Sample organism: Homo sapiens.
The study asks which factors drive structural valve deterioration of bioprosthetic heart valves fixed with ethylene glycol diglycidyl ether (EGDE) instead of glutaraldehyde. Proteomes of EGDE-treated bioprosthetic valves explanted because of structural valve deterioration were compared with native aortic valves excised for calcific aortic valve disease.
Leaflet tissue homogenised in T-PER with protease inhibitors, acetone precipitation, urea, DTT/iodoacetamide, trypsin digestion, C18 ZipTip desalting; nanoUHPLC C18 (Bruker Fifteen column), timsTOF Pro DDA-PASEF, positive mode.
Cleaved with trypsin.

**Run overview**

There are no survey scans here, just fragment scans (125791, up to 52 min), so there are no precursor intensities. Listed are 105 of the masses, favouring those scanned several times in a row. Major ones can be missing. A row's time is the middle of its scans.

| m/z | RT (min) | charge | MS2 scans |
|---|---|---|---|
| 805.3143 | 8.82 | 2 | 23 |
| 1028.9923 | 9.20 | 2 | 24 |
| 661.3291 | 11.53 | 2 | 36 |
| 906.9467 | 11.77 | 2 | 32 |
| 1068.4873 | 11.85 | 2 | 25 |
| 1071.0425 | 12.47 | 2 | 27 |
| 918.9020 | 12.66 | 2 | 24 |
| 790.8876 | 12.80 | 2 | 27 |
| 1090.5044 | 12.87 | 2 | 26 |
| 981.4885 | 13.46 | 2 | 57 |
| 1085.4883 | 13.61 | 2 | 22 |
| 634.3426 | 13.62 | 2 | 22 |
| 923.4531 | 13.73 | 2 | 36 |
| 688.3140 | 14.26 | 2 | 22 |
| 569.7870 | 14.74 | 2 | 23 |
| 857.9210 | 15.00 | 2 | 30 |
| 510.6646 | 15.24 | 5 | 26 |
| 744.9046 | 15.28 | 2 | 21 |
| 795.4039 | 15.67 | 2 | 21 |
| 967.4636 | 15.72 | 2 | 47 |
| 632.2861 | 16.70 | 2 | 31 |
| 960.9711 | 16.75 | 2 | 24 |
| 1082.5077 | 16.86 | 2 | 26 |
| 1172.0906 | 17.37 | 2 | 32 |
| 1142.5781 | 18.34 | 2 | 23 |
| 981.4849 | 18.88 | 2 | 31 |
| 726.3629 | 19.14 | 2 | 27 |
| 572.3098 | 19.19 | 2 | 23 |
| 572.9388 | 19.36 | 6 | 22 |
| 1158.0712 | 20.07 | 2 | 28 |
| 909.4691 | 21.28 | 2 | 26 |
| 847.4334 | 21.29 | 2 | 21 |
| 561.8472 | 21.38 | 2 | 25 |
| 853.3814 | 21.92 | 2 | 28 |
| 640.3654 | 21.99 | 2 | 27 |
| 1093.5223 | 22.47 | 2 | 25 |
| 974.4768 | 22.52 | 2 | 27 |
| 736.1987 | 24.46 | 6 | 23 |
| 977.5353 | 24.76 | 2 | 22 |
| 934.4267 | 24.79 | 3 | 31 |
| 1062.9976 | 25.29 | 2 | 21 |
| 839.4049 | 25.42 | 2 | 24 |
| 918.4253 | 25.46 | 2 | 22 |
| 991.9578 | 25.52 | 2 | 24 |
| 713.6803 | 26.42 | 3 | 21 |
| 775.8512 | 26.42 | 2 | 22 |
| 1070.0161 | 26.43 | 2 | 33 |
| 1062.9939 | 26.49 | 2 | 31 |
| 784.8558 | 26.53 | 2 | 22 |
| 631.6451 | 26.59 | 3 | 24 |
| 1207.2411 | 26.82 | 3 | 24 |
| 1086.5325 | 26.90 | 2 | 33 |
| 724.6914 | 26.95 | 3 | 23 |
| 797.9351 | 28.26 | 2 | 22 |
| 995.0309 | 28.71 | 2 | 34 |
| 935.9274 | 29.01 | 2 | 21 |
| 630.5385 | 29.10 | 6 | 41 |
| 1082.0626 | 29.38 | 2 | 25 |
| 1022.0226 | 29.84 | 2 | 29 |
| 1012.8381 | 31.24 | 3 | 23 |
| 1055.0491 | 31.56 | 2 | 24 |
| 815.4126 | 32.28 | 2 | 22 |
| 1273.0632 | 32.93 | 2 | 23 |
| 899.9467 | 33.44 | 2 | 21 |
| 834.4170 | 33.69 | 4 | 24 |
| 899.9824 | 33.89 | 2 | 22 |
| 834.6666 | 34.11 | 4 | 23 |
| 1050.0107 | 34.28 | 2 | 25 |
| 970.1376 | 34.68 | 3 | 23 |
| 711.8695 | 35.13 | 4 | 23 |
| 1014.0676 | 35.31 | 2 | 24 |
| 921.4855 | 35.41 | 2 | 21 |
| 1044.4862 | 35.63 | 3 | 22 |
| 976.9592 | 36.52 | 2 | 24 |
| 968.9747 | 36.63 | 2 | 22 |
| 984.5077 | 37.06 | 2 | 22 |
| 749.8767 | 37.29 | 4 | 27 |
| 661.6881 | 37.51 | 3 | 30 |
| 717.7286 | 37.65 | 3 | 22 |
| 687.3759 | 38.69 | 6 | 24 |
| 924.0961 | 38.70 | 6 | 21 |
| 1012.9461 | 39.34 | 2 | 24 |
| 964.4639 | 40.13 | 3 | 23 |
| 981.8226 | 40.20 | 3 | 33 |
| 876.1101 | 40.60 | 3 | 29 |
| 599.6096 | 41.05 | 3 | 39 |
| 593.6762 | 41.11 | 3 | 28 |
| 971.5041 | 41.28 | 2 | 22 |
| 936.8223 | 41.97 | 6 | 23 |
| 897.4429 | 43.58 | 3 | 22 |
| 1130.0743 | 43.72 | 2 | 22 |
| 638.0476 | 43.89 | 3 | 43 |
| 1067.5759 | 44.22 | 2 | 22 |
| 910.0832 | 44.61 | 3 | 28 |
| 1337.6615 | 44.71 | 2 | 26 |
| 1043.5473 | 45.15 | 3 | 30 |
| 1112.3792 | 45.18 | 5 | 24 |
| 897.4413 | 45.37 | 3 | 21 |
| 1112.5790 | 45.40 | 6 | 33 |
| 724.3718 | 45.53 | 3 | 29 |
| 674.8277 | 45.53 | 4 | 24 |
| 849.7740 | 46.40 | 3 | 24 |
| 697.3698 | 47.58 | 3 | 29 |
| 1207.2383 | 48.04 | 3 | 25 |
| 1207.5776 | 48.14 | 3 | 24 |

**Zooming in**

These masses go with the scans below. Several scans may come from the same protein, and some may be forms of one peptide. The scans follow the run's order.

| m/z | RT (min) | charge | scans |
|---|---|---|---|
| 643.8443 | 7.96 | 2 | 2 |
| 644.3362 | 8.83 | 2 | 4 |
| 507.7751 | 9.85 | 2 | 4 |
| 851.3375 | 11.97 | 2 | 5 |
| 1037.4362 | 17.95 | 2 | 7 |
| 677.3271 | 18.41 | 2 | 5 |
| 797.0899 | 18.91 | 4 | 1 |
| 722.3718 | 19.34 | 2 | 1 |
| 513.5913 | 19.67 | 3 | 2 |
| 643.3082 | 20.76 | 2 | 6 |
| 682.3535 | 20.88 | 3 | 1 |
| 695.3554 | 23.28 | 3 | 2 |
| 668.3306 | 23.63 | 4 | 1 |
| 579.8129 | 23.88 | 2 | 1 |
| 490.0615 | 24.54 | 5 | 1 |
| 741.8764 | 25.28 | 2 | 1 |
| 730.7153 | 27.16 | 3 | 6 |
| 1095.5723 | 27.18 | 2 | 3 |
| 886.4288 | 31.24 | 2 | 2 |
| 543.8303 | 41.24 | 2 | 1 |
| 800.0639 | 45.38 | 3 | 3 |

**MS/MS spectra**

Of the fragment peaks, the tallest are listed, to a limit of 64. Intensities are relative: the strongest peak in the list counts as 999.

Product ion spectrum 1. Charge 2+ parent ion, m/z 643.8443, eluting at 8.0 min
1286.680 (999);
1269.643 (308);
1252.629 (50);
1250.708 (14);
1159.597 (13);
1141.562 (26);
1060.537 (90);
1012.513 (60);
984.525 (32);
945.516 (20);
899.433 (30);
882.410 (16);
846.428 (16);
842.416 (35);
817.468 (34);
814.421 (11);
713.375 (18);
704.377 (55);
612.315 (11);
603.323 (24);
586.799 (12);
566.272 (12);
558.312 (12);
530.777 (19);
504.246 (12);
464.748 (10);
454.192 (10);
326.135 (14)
First choice: GNLRGNTEGLQK
Reliability: 0.90
Other candidates: none in contention
Annotation: 1286.680: parent | 1012.513: b10 | 842.416: b8 | 984.525: y9-H2O | 899.433: b9 | 713.375: b7 | 846.428: y8 | 882.410: b9-NH3 | 558.312: y10++ | 814.421: a8 | 612.315: b6

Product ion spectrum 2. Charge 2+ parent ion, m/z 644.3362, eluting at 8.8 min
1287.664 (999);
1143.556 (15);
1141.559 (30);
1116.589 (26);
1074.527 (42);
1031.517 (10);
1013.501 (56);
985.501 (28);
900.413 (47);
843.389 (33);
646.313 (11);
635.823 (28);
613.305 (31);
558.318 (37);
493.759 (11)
First choice: GN[Deamidated]LRGNTEGLQK
Reliability: 0.50
Other candidates: GNLRGN[Deamidated]TEGLQK [0.45]
The doubt is over which residue is modified.
Annotation under the best match: 1287.664: parent | 1013.501: b10 | 900.413: b9 | 558.318: y10++ | 843.389: b8 | 613.305: b6 | 1141.559: b11 | 985.501: y9-NH3 | 635.823: parent-NH3++

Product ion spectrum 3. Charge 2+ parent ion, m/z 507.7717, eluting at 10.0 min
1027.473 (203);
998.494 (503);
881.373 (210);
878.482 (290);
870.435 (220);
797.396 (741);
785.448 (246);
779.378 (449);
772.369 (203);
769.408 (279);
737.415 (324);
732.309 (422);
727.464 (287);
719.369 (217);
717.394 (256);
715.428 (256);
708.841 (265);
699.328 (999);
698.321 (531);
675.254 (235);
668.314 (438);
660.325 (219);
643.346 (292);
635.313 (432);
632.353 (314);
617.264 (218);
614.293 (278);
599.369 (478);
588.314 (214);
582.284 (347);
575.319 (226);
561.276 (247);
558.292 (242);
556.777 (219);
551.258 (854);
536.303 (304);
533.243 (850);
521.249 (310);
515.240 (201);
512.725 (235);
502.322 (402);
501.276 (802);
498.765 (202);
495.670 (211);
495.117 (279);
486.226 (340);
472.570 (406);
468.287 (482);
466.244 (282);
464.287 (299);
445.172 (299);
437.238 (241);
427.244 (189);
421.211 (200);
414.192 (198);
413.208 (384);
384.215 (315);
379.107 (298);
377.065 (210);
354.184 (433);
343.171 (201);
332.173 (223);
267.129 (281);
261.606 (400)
First choice: HGT[Dehydrated]VSSFVAK
Reliability: 0.30
Other candidates: other [0.70]
Annotation: 551.258: b6 | 533.243: b6-H2O | 797.396: b8 | 698.321: b7 | 779.378: b8-H2O | 737.415: y7 | 464.287: y4 | 267.129: b6-H2O++ | 498.765: parent-H2O++ | 421.211: int(VSSF)

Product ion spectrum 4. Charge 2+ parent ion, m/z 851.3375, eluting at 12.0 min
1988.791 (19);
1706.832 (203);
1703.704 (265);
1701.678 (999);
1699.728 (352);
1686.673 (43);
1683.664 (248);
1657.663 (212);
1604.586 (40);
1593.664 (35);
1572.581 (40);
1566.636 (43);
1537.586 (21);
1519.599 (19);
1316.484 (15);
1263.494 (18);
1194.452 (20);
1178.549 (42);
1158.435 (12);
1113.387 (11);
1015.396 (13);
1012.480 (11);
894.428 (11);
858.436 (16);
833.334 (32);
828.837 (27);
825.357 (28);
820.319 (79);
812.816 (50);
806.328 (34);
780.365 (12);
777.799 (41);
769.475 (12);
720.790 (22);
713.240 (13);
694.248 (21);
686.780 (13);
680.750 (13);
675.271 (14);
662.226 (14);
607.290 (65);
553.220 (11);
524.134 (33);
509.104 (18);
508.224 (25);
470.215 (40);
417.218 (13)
First choice: no peptide assigned

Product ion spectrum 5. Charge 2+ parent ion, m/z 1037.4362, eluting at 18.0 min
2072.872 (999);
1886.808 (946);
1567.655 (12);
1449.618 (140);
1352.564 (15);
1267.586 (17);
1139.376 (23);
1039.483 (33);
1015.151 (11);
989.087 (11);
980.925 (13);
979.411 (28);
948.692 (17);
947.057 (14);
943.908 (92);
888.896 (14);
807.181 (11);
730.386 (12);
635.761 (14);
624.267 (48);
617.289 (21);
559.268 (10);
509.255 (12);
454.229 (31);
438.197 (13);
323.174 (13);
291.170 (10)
First choice: EEHLYC[Carbamidomethyl]IWC[Carbamidomethyl]GTAYEDK
Reliability: 0.60
Other candidates: other [0.40]
Annotation: 1449.618: b11

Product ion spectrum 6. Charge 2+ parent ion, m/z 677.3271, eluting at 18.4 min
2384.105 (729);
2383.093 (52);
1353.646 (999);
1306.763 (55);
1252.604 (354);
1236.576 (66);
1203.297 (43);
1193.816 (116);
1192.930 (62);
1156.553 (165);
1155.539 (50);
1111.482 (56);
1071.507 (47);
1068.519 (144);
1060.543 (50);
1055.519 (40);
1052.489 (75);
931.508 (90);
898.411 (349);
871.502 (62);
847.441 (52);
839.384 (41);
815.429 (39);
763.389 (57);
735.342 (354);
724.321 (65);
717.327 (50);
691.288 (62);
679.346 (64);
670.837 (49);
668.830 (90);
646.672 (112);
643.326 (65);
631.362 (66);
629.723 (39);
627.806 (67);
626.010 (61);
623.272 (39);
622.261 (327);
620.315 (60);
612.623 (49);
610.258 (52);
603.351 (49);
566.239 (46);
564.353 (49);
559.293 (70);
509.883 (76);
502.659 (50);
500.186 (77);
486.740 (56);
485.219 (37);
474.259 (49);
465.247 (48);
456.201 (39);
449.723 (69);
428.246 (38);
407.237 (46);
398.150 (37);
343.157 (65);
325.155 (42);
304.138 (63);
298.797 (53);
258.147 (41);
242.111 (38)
First choice: TPSGLYLGTC[Carbamidomethyl]ER
Reliability: 0.99
Other candidates: none in contention
Annotation: 1353.646: parent | 735.342: y6 | 1252.604: y11 | 898.411: y7 | 622.261: y5 | 1068.519: y9 | 343.157: b4 | 1155.539: y10 | 717.327: y6-H2O | 325.155: b4-H2O | 258.147: a3 | 242.111: int(PSG)

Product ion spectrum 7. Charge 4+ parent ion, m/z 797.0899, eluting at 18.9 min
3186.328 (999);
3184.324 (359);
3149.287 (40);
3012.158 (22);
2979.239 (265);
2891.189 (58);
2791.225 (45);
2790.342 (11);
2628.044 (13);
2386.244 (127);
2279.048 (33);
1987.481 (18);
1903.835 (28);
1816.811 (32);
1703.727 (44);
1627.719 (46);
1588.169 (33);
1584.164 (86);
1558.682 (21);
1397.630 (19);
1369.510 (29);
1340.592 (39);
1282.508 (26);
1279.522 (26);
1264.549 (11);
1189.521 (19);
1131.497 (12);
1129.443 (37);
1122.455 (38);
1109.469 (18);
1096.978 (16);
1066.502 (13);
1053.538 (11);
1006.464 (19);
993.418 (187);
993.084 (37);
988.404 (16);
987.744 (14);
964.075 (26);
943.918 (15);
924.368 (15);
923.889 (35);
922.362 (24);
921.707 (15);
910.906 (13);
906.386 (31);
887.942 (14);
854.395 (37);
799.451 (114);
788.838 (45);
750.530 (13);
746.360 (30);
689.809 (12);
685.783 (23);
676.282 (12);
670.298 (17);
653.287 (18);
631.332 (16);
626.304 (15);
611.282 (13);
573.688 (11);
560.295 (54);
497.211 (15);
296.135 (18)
First choice: AHSVEEC[Carbamidomethyl]RC[Carbamidomethyl]PIGYSGLSC[Carbamidomethyl]ESC[Carbamidomethyl]DAHFTR
Reliability: 0.99
Other candidates: none in contention
Annotation: 993.418: y8 | 560.295: y4 | 1703.727: b15 | 1122.455: y9 | 1129.443: b9 | 993.084: y25+++ | 923.889: y16++ | 1816.811: b16 | 906.386: y7 | 746.360: y6 | 1369.510: y11 | 1903.835: b17 | 1282.508: y10 | 964.075: y24+++ | 296.135: b3 | 653.287: b6 | 670.298: b11++ | 631.332: y5 | 1096.978: b19++ | 497.211: y8++ | 943.918: b17-NH3++ | 921.707: b24+++ | 689.809: b12-H2O++

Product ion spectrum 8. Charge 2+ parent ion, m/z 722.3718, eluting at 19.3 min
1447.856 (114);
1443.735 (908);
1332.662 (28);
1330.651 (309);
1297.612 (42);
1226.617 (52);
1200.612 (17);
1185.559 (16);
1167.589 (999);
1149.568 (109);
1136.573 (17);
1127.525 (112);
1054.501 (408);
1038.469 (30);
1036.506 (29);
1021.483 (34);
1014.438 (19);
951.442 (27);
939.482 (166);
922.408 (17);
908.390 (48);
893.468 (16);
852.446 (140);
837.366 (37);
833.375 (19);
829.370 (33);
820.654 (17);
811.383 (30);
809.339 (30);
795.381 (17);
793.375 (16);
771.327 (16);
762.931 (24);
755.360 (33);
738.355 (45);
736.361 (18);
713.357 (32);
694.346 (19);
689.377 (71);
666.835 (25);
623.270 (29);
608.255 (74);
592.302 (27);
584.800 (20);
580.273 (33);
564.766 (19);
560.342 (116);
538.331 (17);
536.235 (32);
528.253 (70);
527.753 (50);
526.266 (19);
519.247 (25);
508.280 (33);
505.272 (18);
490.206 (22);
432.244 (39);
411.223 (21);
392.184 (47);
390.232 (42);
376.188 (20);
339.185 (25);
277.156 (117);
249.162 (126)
First choice: LYIDSYEKDVAK
Reliability: 0.99
Other candidates: none in contention
Annotation: 1167.589: y10 | 1443.735: parent | 1054.501: y9 | 1330.651: y11 | 939.482: y8 | 852.446: y7 | 249.162: a2 | 277.156: b2 | 560.342: y5 | 1127.525: b9 | 1149.568: y10-H2O | 689.377: y6 | 1226.617: b10 | 527.753: y9++ | 392.184: int(YID) | 390.232: b3 | 1297.612: b11 | 432.244: y4 | 755.360: b6 | 713.357: parent-H2O++ | 536.235: int(YEKD) | 1036.506: y9-H2O | 592.302: b5 | 519.247: y9-NH3++ | 505.272: b4

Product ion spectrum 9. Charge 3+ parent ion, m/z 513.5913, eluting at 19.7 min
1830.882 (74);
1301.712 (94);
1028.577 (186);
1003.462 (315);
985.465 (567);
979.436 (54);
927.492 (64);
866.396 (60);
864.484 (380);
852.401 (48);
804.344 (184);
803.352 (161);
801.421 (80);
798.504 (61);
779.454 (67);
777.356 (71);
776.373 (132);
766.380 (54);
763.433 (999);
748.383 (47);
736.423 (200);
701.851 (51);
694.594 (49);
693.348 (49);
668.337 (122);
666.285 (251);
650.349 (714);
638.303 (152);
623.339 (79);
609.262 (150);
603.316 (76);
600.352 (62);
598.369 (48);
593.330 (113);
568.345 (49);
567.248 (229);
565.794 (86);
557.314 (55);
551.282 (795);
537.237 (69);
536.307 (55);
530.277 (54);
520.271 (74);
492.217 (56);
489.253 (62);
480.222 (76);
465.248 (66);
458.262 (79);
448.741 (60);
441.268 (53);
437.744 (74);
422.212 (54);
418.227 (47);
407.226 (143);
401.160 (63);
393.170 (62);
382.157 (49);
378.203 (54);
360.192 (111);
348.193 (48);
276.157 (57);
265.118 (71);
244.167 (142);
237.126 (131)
First choice: HAGDVEGHLSFLEK
Reliability: 0.99
Other candidates: none in contention
Annotation: 1003.462: b10 | 666.285: b7 | 736.423: y6 | 803.352: b8 | 609.262: b6 | 623.339: y5 | 480.222: b5 | 393.170: b8-H2O++ | 276.157: y2 | 536.307: y4 | 530.277: y9++ | 348.193: int(LSF)

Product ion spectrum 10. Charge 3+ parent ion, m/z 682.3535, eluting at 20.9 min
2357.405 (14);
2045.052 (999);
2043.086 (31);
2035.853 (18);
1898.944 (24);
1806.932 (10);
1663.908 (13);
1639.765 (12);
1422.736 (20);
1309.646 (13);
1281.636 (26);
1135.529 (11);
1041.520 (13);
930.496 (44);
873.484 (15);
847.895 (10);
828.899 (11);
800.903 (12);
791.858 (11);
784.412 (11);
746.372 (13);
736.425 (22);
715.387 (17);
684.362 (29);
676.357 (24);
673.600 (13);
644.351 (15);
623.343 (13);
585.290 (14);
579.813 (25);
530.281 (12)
Against scan 9, the neutral mass is about 506.29 Da heavier. Shared peaks include that scan's y5, y6 and y9++. Shifted by that mass: that scan's b8 to 1309.646 (b13 here).
First choice: [Gln->pyro-Glu]-QKLGPHAGDVEGHLSFLEK
Reliability: 0.99
Other candidates: none in contention
Annotation: 2045.052: parent | 930.496: y8 | 1281.636: a13 | 579.813: y10++ | 1898.944: b18 | 676.357: parent-H2O+++ | 736.425: y6 | 1422.736: b14 | 715.387: b7 | 873.484: y7 | 644.351: b6 | 623.343: y5 | 746.372: b15-H2O++ | 1309.646: b13 | 1041.520: y9-H2O | 1639.765: b16-NH3 | 530.281: y9++ | 828.899: b16++

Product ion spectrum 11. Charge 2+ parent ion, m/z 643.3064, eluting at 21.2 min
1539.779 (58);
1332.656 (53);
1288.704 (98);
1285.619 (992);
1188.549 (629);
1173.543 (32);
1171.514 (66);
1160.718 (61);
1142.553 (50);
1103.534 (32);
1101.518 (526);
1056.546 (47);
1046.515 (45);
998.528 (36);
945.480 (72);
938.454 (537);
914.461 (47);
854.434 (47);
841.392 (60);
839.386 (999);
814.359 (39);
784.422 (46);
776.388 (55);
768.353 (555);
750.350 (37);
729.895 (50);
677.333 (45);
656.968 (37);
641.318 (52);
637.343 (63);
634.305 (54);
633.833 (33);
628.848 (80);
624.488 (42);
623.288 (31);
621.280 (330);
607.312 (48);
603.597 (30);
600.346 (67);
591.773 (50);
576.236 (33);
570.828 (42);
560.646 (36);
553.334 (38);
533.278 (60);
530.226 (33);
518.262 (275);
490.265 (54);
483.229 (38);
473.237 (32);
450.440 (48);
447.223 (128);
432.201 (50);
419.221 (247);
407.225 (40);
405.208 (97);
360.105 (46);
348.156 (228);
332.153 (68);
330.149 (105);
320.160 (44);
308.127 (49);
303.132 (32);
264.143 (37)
First choice: PSYVAFTDTER
Reliability: 0.99
Other candidates: none in contention
Annotation: 839.386: y7 | 1188.549: y10 | 768.353: y6 | 938.454: y8 | 1101.518: y9 | 621.280: y5 | 518.262: b5 | 348.156: b3 | 447.223: b4 | 405.208: y3 | 1171.514: y10-NH3 | 490.265: a5 | 634.305: parent-H2O++ | 320.160: a3

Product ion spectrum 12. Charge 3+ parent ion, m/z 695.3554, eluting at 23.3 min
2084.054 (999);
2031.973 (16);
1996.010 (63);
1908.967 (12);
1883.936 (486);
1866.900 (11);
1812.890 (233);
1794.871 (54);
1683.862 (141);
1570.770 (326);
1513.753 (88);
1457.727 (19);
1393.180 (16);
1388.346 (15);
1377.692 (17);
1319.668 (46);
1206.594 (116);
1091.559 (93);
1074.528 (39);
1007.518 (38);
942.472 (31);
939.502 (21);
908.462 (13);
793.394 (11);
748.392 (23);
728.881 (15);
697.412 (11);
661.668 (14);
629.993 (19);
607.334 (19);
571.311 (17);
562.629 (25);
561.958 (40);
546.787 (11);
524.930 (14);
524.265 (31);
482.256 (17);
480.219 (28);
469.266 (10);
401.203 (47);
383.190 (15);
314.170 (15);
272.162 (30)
First choice: SLAELGGHLDQQVEEFRR
Reliability: 0.99
Other candidates: none in contention
Annotation: 2084.054: parent | 1883.936: y16 | 1570.770: y13 | 1812.890: y15 | 1683.862: y14 | 1206.594: y9 | 1091.559: y8 | 1513.753: y12 | 1794.871: y15-H2O | 401.203: b4 | 1319.668: y10 | 1074.528: y8-NH3 | 942.472: y16++ | 272.162: b3 | 607.334: y4 | 571.311: b6 | 482.256: y7++ | 314.170: int(LAE) | 383.190: b4-H2O | 728.881: y11++ | 1866.900: y16-NH3

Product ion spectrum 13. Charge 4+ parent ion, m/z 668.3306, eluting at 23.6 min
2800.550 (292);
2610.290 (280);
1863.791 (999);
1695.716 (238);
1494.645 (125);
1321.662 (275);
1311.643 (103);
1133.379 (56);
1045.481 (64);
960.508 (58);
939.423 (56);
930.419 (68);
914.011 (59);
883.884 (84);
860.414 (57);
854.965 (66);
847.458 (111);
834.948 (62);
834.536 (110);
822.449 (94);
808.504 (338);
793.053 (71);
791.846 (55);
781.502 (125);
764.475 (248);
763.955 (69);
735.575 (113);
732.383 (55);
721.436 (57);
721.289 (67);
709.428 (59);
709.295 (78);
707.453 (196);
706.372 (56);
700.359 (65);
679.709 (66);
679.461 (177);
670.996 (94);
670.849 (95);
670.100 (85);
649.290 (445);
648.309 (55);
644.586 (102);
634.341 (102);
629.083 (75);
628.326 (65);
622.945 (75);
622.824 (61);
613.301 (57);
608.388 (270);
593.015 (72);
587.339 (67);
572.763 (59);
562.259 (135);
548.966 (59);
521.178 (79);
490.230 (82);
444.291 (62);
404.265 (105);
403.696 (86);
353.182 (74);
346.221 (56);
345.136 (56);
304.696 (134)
First choice: LRIPQVTPADSGEYVC[Carbamidomethyl]HVSNGAGSR
Reliability: 0.60
Other candidates: other [0.40]
Annotation: 808.504: b7 | 608.388: b5 | 707.453: b6 | 679.461: a6 | 304.696: b5++ | 572.763: y22++++ | 648.309: y7

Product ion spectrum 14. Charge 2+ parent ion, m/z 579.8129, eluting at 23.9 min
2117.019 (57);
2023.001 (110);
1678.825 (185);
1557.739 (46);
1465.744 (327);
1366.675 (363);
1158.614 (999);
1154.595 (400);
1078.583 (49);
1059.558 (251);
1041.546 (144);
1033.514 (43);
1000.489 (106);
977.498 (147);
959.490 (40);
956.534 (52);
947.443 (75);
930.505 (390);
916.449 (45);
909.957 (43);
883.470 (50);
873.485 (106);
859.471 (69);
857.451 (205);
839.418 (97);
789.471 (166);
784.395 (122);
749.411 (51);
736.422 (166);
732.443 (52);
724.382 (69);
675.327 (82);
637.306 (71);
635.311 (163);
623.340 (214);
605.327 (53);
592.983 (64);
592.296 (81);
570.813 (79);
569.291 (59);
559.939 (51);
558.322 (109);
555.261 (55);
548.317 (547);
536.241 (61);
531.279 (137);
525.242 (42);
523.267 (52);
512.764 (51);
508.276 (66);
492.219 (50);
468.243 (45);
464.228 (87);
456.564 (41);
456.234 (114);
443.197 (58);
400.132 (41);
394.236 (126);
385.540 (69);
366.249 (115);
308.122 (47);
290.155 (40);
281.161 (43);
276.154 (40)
Relative to scan 9, the neutral mass is about 380.14 Da lighter. Recurring here: that scan's y2, y5 and y6.
First choice: VEGHLSFLEK
Reliability: 0.99
Other candidates: none in contention
Annotation: 1158.614: parent | 930.505: y8 | 1059.558: y9 | 623.340: y5 | 736.422: y6 | 1041.546: y9-H2O | 873.485: y7 | 570.813: parent-H2O++ | 605.327: y5-H2O | 883.470: b8 | 276.154: y2

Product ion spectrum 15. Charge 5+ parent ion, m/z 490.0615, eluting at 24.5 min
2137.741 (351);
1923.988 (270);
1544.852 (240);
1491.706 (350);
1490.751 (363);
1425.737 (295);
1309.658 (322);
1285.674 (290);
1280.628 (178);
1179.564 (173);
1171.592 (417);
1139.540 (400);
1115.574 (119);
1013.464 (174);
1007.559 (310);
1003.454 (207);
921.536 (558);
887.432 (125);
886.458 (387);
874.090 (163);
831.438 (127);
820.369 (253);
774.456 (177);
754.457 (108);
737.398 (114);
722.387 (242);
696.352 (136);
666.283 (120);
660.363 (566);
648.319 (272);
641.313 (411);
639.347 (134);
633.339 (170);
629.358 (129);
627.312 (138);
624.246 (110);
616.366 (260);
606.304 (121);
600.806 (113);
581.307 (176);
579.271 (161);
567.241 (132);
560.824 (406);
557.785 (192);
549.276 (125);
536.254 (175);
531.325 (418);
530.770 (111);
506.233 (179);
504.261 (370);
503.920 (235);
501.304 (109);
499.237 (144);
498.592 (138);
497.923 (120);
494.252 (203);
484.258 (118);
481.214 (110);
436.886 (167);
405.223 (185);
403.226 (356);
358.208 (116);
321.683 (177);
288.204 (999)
First choice: QKLGPHAGDVEGHLSFLEKDLR
Reliability: 0.90
Other candidates: none in contention
Annotation: 288.204: y2 | 660.363: y5 | 531.325: y4 | 1171.592: b12-H2O | 560.824: y9++ | 886.458: b9-H2O | 403.226: y3 | 1007.559: y8 | 1425.737: y12-H2O | 722.387: y12++ | 557.785: b11-H2O++ | 405.223: int(LGPH) | 321.683: y5-H2O++ | 629.358: y10++ | 887.432: b9-NH3

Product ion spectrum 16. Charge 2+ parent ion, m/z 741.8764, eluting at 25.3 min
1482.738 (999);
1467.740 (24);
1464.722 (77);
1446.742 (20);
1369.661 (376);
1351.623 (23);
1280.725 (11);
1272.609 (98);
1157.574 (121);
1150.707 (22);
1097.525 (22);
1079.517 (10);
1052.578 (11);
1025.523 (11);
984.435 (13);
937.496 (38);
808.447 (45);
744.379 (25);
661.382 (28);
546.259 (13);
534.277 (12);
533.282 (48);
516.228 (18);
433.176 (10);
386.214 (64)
First choice: LPDGYEFKFPNR
Reliability: 0.90
Other candidates: none in contention
Annotation: 1482.738: parent | 1369.661: y11 | 1157.574: y9 | 1272.609: y10 | 386.214: y3 | 533.282: y4 | 808.447: y6 | 937.496: y7 | 661.382: y5 | 1351.623: y11-H2O | 1097.525: b9 | 546.259: b5 | 433.176: int(PDGY) | 1079.517: b9-H2O

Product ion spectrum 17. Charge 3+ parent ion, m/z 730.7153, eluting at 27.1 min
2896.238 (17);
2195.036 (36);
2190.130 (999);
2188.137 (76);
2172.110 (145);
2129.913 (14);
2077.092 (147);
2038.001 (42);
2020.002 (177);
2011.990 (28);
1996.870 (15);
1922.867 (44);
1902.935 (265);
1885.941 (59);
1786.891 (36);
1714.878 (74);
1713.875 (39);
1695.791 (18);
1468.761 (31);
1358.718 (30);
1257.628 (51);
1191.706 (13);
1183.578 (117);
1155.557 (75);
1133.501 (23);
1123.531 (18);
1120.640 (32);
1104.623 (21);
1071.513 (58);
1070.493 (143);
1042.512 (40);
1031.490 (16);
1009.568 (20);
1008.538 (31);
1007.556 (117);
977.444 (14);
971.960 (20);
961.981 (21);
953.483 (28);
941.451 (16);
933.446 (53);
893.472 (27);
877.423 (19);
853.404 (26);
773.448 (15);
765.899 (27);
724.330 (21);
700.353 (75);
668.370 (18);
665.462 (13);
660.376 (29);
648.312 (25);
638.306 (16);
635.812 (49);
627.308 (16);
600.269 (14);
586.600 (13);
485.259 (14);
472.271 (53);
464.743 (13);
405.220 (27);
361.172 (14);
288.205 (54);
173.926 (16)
Compared with scan 15, this peptide measures about 256.15 Da lighter. The peaks in common include scan 15's y2, y5 and y8.
First choice: LGPHAGDVEGHLSFLEKDLR
Reliability: 0.99
Other candidates: none in contention
Annotation: 2190.130: parent | 1902.935: b18 | 2020.002: y18 | 1070.493: b11 | 1007.556: y8 | 1183.578: b12 | 700.353: b14-H2O++ | 1714.878: y15 | 1885.941: b18-NH3 | 288.205: y2 | 933.446: b10 | 635.812: b13++ | 1042.512: a11 | 1120.640: y9 | 660.376: y5 | 953.483: y17-NH3++ | 405.220: b4 | 765.899: b15++ | 893.472: y16++ | 648.312: b7 | 961.981: y17++ | 773.448: y6

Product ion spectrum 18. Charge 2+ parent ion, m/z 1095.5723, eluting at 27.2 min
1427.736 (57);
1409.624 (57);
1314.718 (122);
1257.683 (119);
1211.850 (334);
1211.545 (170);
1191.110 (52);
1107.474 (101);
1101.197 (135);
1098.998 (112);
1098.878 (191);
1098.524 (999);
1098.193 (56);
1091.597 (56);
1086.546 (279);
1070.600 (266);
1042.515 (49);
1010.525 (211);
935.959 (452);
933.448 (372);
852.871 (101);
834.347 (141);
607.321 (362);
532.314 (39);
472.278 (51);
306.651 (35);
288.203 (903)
First choice: LGPHAGDVEGHLSFLEKDLR
Reliability: 0.60
Other candidates: other [0.40]
Annotation: 288.203: y2 | 933.448: b10 | 1086.546: parent-H2O++ | 1010.525: y18++ | 1314.718: y11 | 1257.683: y10

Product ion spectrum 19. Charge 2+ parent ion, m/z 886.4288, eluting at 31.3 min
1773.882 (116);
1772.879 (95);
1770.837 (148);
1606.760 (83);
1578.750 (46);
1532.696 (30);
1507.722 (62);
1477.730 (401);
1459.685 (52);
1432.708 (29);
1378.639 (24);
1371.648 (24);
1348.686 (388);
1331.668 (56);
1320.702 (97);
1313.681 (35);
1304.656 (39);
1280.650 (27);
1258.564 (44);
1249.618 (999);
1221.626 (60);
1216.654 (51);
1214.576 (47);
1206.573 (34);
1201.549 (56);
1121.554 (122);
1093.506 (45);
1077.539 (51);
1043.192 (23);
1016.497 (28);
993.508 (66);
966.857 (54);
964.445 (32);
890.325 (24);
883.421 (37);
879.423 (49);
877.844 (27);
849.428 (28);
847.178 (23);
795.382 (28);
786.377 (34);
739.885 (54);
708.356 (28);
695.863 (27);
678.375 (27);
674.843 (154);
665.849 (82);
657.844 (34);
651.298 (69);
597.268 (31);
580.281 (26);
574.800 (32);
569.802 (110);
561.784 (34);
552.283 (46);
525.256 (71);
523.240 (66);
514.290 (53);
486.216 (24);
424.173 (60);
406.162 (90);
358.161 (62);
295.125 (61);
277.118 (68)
Compared with scan 12, this peptide measures about 312.20 Da lighter. Moved by the same mass, divided by the ion's charge: scan 12's y4 to 295.125 (y2 here), y12 to 1201.549 (y10 here), y13 to 1258.564 (y11 here), y14 to 1371.648 (y12 here), y16++ to 786.377 (y14++ here).
First choice: SLAELGGHLDQQVEEF
Reliability: 0.99
Other candidates: none in contention
Annotation: 1249.618: b12 | 1477.730: b14 | 1348.686: b13 | 674.843: b13++ | 1121.554: b11 | 406.162: y3-H2O | 1606.760: b15 | 665.849: b13-H2O++ | 651.298: y5 | 277.118: y2-H2O | 523.240: y4 | 993.508: b10 | 358.161: int(VEE) | 295.125: y2 | 1221.626: a12 | 424.173: y3 | 1331.668: b13-NH3 | 1201.549: y10 | 514.290: b5 | 552.283: b11-H2O++ | 1258.564: y11 | 786.377: y14++ | 795.382: b15-NH3++ | 486.216: int(QVEE) | 1371.648: y12

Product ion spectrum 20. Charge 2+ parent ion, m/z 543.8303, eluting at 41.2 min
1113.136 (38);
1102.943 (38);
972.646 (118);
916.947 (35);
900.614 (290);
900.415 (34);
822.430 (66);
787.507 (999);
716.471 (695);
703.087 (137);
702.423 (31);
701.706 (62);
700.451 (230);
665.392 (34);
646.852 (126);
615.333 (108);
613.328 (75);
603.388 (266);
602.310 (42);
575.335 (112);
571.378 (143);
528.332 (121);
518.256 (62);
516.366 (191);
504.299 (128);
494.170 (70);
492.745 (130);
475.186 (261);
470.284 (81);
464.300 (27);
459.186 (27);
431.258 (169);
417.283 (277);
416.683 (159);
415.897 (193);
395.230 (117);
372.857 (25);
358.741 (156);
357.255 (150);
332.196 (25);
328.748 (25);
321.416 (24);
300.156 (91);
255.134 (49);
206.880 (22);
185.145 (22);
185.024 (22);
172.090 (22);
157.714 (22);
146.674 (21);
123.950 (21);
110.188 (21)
First choice: GIEALKQVTK
Reliability: 0.90
Other candidates: none in contention
Annotation: 787.507: y7 | 716.471: y6 | 603.388: y5 | 358.741: y6++ | 300.156: b3

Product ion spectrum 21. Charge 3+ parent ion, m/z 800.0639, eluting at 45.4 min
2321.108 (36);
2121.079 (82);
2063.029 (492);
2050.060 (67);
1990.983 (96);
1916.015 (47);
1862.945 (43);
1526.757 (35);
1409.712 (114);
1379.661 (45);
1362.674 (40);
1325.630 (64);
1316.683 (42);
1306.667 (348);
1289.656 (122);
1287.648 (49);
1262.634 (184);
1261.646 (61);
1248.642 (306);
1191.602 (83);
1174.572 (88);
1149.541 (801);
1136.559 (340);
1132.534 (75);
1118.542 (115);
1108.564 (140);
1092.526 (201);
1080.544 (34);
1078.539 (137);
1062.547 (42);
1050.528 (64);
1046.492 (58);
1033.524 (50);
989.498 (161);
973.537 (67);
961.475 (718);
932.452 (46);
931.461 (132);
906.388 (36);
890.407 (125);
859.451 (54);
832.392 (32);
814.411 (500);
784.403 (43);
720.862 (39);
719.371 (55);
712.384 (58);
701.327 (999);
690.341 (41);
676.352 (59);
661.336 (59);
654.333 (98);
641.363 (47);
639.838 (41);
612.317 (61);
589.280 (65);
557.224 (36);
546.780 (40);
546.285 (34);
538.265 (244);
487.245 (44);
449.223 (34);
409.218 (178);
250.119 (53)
First choice: unidentified

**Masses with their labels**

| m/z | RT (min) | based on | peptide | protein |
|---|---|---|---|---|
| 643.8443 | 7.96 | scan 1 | GNLRGNTEGLQK | APOA4 |
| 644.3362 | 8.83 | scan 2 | GN[Deamidated]LRGNTEGLQK (site uncertain) | APOA4 |
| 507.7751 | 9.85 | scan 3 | HGT[Dehydrated]VSSFVAK (only a guess) | FBLN1, if the peptide is right |
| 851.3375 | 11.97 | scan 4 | unlabelled | - |
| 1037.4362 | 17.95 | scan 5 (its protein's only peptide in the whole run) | EEHLYC[Carbamidomethyl]IWC[Carbamidomethyl]GTAYEDK (uncertain) | GPATCH11, if the peptide is right (rests on one peptide) |
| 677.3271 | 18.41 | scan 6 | TPSGLYLGTC[Carbamidomethyl]ER | HSPG2 |
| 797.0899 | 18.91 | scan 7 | AHSVEEC[Carbamidomethyl]RC[Carbamidomethyl]PIGYSGLSC[Carbamidomethyl]ESC[Carbamidomethyl]DAHFTR | HSPG2 |
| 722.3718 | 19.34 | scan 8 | LYIDSYEKDVAK | PGM1 |
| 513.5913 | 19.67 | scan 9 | HAGDVEGHLSFLEK | APOA4 |
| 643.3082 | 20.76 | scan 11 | PSYVAFTDTER | HSPA1A (or a close relative) |
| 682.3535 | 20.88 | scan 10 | [Gln->pyro-Glu]-QKLGPHAGDVEGHLSFLEK | APOA4 |
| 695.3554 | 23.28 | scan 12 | SLAELGGHLDQQVEEFRR | APOA4 |
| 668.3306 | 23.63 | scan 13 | LRIPQVTPADSGEYVC[Carbamidomethyl]HVSNGAGSR (uncertain) | HSPG2, if the peptide is right |
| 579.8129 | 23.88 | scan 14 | VEGHLSFLEK | APOA4 |
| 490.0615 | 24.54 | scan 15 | QKLGPHAGDVEGHLSFLEKDLR | APOA4 |
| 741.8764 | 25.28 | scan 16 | LPDGYEFKFPNR | LGALS1 |
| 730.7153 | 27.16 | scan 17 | LGPHAGDVEGHLSFLEKDLR | APOA4 |
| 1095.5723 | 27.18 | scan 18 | LGPHAGDVEGHLSFLEKDLR (uncertain) | APOA4, if the peptide is right |
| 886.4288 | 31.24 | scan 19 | SLAELGGHLDQQVEEF | APOA4 |
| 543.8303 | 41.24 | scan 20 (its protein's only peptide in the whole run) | GIEALKQVTK | TRIT1 (rests on one peptide) |
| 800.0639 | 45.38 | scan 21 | unlabelled | - |

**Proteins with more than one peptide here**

- Scans 1, 2, 9, 10, 12, 14, 15, 17 and 19: 8 peptides of Apolipoprotein A-IV (APOA4, P06727). These scans cover residues 276-305 and 327-348 of its 396 residues. Scan 18 may belong here too.
- Scans 6 and 7: 2 peptides of Basement membrane-specific heparan sulfate proteoglycan core protein (HSPG2, P98160). These scans cover residues 725-751 and 1147-1158 of its 4391 residues. Scan 13 may belong here too.